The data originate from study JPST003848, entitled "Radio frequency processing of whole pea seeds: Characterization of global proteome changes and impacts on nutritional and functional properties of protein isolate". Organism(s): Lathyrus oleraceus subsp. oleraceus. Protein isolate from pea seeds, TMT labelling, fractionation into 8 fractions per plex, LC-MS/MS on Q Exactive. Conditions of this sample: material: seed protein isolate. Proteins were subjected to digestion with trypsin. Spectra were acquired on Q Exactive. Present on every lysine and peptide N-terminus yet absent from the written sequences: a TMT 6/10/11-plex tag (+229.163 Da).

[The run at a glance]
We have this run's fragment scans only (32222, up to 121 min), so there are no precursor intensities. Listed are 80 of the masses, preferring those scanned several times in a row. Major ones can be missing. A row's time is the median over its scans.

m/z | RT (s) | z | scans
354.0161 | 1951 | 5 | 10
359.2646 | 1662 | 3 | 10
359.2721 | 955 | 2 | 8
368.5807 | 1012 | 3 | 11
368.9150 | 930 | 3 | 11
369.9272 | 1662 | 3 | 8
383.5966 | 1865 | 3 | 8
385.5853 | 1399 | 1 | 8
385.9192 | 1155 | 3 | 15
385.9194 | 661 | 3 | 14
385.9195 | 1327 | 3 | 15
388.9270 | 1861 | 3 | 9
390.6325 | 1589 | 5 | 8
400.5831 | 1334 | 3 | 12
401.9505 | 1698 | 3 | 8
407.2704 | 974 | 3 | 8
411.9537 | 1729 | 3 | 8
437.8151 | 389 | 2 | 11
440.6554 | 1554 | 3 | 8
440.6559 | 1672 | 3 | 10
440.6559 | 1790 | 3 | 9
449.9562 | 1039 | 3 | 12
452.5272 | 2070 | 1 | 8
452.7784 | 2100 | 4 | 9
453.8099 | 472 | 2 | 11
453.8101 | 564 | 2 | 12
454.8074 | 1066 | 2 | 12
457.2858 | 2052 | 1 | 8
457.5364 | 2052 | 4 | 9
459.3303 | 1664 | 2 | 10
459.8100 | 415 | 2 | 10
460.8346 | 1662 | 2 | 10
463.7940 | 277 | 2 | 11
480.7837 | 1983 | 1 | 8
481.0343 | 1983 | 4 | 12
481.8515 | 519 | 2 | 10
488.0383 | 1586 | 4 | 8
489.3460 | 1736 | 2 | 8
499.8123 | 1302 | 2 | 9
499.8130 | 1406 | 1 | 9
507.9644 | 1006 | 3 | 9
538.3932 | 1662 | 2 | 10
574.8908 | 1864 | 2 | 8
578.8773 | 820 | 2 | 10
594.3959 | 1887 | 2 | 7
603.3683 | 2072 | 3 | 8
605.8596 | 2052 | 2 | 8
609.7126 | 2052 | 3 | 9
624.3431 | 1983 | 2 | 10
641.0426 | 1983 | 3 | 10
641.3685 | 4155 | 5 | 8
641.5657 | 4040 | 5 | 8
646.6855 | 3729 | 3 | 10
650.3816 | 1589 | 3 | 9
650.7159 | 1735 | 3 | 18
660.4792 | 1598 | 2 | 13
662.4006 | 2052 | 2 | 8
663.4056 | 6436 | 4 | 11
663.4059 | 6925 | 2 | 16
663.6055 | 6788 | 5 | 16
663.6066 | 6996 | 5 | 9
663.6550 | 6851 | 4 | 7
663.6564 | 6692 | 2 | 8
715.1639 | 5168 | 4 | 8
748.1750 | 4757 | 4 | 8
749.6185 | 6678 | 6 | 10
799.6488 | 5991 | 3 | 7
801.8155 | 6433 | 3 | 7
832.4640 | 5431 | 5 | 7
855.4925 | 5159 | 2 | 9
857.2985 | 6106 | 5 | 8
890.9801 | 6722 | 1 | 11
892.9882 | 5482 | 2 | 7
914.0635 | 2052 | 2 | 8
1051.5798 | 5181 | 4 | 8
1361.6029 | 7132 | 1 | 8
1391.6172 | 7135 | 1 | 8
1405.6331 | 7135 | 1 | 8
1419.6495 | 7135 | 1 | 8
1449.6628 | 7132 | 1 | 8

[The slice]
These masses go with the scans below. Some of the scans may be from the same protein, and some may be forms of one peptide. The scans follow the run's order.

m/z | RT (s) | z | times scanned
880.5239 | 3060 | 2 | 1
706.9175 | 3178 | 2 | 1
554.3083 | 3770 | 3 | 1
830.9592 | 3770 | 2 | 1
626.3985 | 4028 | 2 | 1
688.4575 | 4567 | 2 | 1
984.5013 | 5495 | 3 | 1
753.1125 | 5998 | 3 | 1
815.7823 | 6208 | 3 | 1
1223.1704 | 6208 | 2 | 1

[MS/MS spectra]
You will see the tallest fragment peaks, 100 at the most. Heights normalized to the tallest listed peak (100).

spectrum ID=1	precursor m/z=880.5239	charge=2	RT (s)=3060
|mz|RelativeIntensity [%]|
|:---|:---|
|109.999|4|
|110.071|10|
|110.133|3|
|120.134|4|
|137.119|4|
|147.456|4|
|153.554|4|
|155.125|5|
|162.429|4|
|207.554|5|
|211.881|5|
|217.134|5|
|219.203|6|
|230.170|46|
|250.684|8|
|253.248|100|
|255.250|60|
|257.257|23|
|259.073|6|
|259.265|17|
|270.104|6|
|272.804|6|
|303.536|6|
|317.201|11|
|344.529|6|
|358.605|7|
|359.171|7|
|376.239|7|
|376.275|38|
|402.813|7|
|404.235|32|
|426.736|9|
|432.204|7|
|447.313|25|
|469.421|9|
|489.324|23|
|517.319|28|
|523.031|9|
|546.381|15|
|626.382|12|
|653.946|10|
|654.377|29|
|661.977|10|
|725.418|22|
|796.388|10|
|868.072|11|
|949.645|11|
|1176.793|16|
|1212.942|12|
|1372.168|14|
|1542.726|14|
Peak assignments: tag ion 230.170 | y1 376.275 | b2 404.235 | b4 654.377 | b3 517.319 | y2 447.313 | a3 489.324 | b5 725.418 | y3 546.381 | a4 626.382 | b1 317.201 | Imm-H 110.071 | a2 376.239
Possible sequences:
1. SSLHAFQTIVAK 0.99

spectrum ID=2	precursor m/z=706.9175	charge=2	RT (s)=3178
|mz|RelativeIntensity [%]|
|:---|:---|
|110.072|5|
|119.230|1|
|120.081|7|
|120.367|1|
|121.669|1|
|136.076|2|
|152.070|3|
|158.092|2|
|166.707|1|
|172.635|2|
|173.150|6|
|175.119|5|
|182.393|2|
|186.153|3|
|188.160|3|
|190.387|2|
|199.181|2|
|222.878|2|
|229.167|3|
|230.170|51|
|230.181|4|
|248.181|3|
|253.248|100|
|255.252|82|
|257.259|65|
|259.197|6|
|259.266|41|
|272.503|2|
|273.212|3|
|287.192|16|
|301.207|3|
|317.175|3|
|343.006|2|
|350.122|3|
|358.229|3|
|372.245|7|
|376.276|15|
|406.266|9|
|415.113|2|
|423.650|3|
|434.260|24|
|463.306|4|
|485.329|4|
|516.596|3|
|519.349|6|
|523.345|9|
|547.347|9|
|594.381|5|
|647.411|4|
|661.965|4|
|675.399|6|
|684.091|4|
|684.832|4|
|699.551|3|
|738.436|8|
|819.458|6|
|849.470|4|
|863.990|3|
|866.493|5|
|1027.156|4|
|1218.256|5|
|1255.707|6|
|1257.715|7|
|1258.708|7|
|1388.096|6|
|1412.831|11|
Peak assignments: tag ion 230.170 | b2 434.260 | b1 287.192 | y1 376.276 | precursor 1412.831 | a2 406.266 | y2 523.345 | b3 547.347 | y5 738.436 | Imm-F 120.081 | a3 519.349 | a1 259.197 | b6 819.458 | b4 675.399 | y3 594.381 | y6 866.493 | y6-NH3 849.470 | a4 647.411
Possible sequences:
1. GFIQGSAFK 0.99

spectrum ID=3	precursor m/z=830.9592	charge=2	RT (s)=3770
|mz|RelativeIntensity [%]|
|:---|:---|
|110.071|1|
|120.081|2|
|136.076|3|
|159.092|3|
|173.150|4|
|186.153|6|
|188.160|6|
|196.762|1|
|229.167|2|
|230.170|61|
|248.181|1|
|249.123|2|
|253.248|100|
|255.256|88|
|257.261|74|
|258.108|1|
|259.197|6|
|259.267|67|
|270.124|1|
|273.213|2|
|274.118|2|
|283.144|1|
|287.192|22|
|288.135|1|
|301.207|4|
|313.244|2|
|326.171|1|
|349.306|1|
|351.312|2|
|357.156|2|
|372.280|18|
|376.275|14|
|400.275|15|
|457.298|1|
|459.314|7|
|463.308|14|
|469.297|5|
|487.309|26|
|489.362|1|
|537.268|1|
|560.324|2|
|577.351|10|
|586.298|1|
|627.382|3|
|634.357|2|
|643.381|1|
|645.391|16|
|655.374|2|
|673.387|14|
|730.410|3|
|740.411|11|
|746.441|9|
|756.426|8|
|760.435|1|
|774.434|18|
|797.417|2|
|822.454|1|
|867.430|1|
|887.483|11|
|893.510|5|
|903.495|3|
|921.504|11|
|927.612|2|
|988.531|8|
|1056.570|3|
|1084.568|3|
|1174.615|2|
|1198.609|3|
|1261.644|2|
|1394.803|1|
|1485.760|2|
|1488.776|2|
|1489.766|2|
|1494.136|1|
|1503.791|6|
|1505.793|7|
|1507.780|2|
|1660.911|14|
Peak assignments: tag ion 230.170 | b3 487.309 | b1 287.192 | a2 372.280 | b5 774.434 | a4 645.391 | b2 400.275 | y1 376.275 | y2 463.308 | precursor 1660.911 | b4 673.387 | y5 887.483 | y4 740.411 | b6 921.504 | y3 577.351 | a5 746.441 | b5-H2O 756.426 | y6 988.531 | a3 459.314 | a1 259.197 | a6 893.510 | b3-H2O 469.297 | Imm-W 159.092 | Imm-Y 136.076 | b8 1198.609 | b6-H2O 903.495 | b7 1084.568 | a7 1056.570 | Imm-F 120.081 | b4-H2O 655.374 | y8 1261.644 | y7 1174.615 | y3-NH3 560.324
Possible sequences:
1. GLSWTFYNSK 0.99

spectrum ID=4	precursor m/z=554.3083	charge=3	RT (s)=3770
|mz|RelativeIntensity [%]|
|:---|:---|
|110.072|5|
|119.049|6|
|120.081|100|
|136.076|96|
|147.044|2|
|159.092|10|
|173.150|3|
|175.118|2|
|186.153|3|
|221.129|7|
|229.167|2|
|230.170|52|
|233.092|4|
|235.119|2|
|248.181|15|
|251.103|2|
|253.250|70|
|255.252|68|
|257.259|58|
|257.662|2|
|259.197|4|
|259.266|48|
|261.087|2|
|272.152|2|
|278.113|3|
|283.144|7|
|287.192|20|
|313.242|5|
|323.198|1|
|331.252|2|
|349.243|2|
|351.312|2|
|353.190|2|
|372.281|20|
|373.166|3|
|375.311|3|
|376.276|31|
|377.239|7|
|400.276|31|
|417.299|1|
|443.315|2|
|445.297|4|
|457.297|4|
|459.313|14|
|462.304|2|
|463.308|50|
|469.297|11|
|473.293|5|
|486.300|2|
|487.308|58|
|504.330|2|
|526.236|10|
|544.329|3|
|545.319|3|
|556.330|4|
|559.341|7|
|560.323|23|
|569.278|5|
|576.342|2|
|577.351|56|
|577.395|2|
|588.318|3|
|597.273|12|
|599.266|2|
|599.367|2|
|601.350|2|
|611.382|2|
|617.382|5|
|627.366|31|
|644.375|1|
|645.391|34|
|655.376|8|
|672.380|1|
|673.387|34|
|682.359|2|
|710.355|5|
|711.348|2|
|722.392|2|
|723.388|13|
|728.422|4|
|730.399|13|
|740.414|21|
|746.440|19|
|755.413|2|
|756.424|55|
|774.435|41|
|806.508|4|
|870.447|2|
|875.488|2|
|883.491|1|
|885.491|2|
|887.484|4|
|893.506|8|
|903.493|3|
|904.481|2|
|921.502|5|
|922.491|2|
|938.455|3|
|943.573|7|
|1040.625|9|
Same neutral mass as scan 3, at another charge and at about the same time. The peaks in common include that scan's b4, b5, b6, y1, y2, y3, y4 and y5.
Peak assignments: Imm-F 120.081 | Imm-Y 136.076 | b3 487.308 | y3 577.351 | b5-H2O 756.424 | tag ion 230.170 | y2 463.308 | b5 774.435 | b4 673.387 | a4 645.391 | b2 400.276 | y1 376.276 | y3-NH3 560.323 | y4 740.414 | b1 287.192 | a2 372.281 | a5 746.440 | a3 459.313 | y4-NH3 723.388 | b3-H2O 469.297 | Imm-W 159.092 | a6 893.506 | b4-H2O 655.376 | y3-H2O 559.341 | b6 921.502 | y2-H2O 445.297 | y5 887.484 | a1 259.197 | int. YN 278.113 | b6-H2O 903.493
Possible sequences:
1. GLSWTFYNSK 0.99

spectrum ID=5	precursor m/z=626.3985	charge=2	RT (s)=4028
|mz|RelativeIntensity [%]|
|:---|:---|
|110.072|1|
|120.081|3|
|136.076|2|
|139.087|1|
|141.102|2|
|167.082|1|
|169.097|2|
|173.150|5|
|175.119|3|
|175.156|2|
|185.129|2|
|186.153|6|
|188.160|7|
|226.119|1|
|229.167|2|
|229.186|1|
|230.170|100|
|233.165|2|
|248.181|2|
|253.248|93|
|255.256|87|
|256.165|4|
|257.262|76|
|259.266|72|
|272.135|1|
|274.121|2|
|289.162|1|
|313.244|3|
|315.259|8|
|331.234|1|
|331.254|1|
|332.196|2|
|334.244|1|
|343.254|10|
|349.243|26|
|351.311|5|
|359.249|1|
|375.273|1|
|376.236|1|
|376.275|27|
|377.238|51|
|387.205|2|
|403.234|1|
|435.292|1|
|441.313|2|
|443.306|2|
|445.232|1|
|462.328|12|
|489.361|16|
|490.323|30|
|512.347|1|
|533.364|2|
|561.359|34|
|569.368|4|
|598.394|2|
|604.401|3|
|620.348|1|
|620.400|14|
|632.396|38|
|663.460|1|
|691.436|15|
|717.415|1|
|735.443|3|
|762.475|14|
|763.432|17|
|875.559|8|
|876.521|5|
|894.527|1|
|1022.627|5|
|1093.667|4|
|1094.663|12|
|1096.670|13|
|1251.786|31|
Peak assignments: tag ion 230.170 | b1 377.238 | b4 632.396 | b3 561.359 | precursor 1251.786 | b2 490.323 | y1 376.275 | a1 349.243 | b5 763.432 | y2 489.361 | y4 691.436 | y3 620.400 | y5 762.475 | a2 462.328 | y6 875.559 | b6 876.521 | int. IAA 256.165 | a5 735.443 | Imm-F 120.081 | a4 604.401 | a3 533.364 | int. IAAM 387.205 | int. AAM 274.121 | y1-NH3 359.249
Possible sequences:
1. FIAAMLK 0.99

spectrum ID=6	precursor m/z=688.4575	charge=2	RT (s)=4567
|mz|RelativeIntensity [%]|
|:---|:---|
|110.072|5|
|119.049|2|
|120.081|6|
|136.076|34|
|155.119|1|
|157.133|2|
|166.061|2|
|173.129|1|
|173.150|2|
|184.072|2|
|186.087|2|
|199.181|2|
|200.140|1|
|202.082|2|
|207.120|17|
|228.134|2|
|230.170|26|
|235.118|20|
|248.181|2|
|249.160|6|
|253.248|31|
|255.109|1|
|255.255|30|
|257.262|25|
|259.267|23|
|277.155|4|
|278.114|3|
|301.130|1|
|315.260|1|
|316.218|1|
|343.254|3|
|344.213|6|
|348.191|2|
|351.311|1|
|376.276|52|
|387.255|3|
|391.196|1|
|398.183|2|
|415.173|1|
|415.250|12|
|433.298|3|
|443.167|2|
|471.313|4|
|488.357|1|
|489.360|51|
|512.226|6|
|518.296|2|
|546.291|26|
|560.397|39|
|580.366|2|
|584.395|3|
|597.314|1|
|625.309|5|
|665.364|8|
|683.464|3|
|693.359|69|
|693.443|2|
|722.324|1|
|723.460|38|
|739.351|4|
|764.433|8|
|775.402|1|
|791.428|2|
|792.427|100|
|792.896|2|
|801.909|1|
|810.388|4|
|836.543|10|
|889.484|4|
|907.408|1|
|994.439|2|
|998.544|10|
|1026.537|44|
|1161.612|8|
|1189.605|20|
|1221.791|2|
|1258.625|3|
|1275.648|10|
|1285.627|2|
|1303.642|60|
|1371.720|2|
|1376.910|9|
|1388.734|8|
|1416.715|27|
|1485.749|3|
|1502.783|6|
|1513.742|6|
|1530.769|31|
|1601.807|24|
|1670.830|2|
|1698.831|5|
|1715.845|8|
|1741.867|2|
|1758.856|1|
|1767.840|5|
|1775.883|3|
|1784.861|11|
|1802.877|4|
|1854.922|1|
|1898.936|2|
Peak assignments: y1 376.276 | tag ion 230.170 | Imm-F 120.081 | b2 471.313 | b4 683.464 | b3 584.395 | b1 343.254 | y2 433.298 | y4 693.443 | y3 580.366 | a1 315.260
Possible sequences:
1. LQLVLFGK 0.90
Likely also present: NAMFVPHYNLNANSIIYALK, charge 4, m/z 688.63; its peaks: b2 415.250 | y2 489.360 | b3 546.291 | y3 560.397 | b4 693.359 | y4 723.460 | b5 792.427 | y5 836.543 | b6 889.484 | b7 1026.537 | b8 1189.605 | b9 1303.642 | b11 1530.769 | b12 1601.807 | b13 1715.845 | b14 1802.877

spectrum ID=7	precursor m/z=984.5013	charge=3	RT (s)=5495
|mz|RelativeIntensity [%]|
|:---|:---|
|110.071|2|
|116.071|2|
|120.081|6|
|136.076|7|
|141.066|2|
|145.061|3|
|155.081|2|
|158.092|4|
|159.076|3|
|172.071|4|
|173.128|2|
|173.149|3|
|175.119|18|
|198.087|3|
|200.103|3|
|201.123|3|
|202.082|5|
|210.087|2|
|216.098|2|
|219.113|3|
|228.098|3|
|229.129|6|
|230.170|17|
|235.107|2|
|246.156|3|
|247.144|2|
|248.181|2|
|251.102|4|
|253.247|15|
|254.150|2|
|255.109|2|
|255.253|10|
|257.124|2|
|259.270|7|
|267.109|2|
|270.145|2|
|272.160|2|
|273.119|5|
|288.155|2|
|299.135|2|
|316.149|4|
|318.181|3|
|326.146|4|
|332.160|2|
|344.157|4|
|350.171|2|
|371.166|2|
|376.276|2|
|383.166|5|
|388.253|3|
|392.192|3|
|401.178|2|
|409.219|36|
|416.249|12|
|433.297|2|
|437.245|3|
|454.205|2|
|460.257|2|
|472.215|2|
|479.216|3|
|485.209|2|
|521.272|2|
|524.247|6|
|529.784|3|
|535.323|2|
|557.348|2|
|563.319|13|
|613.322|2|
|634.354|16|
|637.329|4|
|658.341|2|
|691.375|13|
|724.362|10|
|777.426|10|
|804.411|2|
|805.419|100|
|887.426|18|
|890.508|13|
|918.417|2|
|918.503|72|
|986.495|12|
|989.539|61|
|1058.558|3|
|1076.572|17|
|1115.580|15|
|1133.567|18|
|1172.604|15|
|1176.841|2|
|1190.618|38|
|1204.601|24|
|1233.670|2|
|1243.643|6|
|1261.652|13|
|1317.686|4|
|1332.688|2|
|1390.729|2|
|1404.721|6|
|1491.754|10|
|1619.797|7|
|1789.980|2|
Peak assignments: b5 805.419 | b6 918.503 | b7 989.539 | b10 1190.618 | y3 409.219 | y10 1204.601 | y9 1133.567 | y7 887.426 | y1 175.119 | tag ion 230.170 | b8 1076.572 | b3 634.354 | b9-H2O 1115.580 | b10-H2O 1172.604 | a6 890.508 | b4 691.375 | b2 563.319 | b11 1261.652 | b1 416.249 | y8 986.495 | y6 724.362 | y13 1491.754 | a5 777.426 | y15 1619.797 | Imm-Y 136.076 | y12 1404.721 | Imm-F 120.081 | y2-NH3 229.129 | b11-H2O 1243.643 | y4 524.247 | int. SGG 202.082 | int. ASGG 273.119 | int. SLD 316.149 | y5 637.329 | int. GN 172.071 | y1-NH3 158.092 | y11 1317.686 | int. YS 251.102 | int. GAA 200.103 | int. ASG-H2O 198.087 | int. FA 219.113 | y2 246.156 | int. SL 201.123 | int. SG 145.061 | y3-NH3 392.192 | int. AFV 318.181 | b8-H2O 1058.558 | int. YSLD 479.216 | a1 388.253 | int. AS 159.076 | b12 1332.688 | int. LAS 272.160 | int. FV 247.144 | a2 535.323 | int. ASG 216.098 | int. LAS-H2O 254.150 | int. SL-CO 173.128 | int. GGAA 257.124 | int. SSL-H2O 270.145 | int. AS-H2O 141.066 | int. VYS-H2O 332.160 | int. YA 235.107 | int. SSL 288.155 | int. VYS 350.171
Possible sequences:
1. WFAGNLASGGAAGASSLAFVYSLDYAR 0.99

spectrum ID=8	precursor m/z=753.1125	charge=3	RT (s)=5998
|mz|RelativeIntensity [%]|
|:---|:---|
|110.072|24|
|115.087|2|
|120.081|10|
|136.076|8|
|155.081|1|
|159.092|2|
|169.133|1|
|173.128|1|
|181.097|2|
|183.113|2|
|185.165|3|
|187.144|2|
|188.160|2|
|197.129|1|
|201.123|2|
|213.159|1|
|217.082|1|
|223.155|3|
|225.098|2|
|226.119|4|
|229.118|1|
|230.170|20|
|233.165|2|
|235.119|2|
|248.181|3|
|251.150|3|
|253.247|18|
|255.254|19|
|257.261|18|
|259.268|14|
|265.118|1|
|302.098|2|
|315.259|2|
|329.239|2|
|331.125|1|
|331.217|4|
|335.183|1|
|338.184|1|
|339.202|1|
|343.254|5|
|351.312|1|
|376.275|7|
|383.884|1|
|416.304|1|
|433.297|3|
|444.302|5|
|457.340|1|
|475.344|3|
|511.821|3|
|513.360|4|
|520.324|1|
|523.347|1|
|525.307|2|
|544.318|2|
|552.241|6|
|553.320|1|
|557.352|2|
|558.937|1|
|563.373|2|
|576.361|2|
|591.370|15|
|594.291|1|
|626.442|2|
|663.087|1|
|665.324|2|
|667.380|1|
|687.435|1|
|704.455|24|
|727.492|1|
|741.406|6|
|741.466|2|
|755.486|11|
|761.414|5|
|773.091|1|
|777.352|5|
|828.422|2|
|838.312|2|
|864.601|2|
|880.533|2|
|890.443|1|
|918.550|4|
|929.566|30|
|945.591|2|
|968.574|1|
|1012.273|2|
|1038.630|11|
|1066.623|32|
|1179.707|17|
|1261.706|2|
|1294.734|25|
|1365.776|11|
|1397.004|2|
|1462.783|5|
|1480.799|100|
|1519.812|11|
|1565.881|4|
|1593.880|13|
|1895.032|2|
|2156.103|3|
Peak assignments: none made
Possible sequences: not identified

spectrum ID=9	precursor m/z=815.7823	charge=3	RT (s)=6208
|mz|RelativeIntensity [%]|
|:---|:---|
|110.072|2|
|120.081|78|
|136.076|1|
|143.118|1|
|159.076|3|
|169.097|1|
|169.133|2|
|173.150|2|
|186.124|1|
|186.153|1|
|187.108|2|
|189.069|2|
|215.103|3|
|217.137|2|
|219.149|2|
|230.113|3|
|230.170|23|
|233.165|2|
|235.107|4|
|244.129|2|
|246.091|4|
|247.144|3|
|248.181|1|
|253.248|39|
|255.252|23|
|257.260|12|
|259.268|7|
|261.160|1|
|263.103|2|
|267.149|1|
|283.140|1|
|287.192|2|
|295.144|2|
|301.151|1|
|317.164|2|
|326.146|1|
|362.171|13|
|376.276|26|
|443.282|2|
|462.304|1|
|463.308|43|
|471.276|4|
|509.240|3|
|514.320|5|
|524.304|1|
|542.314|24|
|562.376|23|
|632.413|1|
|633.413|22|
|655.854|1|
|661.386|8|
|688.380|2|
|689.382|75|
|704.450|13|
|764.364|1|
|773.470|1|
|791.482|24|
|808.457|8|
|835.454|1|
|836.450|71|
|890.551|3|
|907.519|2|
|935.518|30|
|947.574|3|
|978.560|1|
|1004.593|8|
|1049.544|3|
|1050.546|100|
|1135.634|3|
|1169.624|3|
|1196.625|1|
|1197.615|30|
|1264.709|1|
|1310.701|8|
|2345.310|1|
Peak assignments: b8 1050.546 | Imm-F 120.081 | b5 689.382 | b6 836.450 | y2 463.308 | b9 1197.615 | b7 935.518 | y1 376.276 | b4 542.314 | y6 791.482 | y3 562.376 | tag ion 230.170 | y4 633.413 | int. FVD 362.171 | y5 704.450 | b10 1310.701 | y9 1004.593 | a5 661.386 | a6 808.457 | a4 514.320 | b3 471.276 | int. MGG 246.091 | int. DF-CO 235.107 | int. SAA 230.113 | a9 1169.624 | y7 890.551 | y10 1135.634 | int. SA 159.076 | int. FFVD 509.240 | int. VD 215.103 | y8 947.574 | int. FV 247.144 | int. FV-CO 219.149 | int. VS 187.108 | int. DF 263.103 | int. MG 189.069 | b1 287.192 | a7 907.519 | int. GVS 244.129 | int. FL-CO 233.165 | a3 443.282 | int. FF 295.144 | y6-H2O 773.470 | int. FL 261.160 | int. FF-CO 267.149 | b4-H2O 524.304 | int. VS-H2O 169.097 | int. GGVS 301.151
Possible sequences:
1. GPSAFFVDFLMGGVSAAVSK 0.99

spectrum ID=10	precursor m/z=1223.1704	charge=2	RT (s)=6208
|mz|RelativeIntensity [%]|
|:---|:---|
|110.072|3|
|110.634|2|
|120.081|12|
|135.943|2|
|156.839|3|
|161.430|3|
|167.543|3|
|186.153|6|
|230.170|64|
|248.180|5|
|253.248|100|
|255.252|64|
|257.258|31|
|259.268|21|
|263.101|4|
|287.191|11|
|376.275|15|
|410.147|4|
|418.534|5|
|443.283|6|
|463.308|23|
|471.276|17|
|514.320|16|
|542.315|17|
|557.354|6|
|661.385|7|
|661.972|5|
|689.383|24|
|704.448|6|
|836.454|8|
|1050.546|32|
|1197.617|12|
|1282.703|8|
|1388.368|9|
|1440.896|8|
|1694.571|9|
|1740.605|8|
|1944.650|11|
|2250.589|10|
Same neutral mass as scan 9, in a different charge state and at about the same time. The peaks in common include that scan's b4, b5, b6, b8, b9, y1, y2 and y5.
Peak assignments: tag ion 230.170 | b8 1050.546 | b5 689.383 | y2 463.308 | b4 542.315 | b3 471.276 | a4 514.320 | y1 376.275 | b9 1197.617 | Imm-F 120.081 | b1 287.191 | b6 836.454 | a5 661.385 | a3 443.283 | y5 704.448
Possible sequences:
1. GPSAFFVDFLMGGVSAAVSK 0.99

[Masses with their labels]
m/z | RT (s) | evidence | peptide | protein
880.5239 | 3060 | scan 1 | SSLHAFQTIVAK | ADP/ATP translocase (A0A9D4ZZ34)
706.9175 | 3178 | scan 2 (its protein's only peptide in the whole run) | GFIQGSAFK | Lipocalin/cytosolic fatty-acid binding domain-containing protein (A0A9D4YKB6) (rests on one peptide)
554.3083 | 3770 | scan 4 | GLSWTFYNSK | Peroxidase (A0A9D4WDI6)
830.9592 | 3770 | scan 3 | GLSWTFYNSK | Peroxidase (A0A9D4WDI6)
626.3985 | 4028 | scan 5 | FIAAMLK | Peroxidase (A0A9D4WDI6)
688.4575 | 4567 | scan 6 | LQLVLFGK | ADP/ATP translocase (A0A9D4ZZ34)
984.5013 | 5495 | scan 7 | WFAGNLASGGAAGASSLAFVYSLDYAR | ADP/ATP translocase (A0A9D4ZZ34)
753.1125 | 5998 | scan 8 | no label | -
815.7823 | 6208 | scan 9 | GPSAFFVDFLMGGVSAAVSK | ADP/ATP translocase (A0A9D4ZZ34)
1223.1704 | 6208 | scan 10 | GPSAFFVDFLMGGVSAAVSK | ADP/ATP translocase (A0A9D4ZZ34)

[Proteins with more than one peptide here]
- Scans 1, 6, 7, 9 and 10: 4 peptides of ADP/ATP translocase (KIW84_073782, A0A9D4ZZ34). These scans cover residues 67-86, 175-201, 316-327 and 357-364 of its 371 residues.
- Scans 3, 4 and 5: 2 peptides of Peroxidase (KIW84_065152, A0A9D4WDI6). These scans cover residues 35-44 and 303-309 of its 352 residues.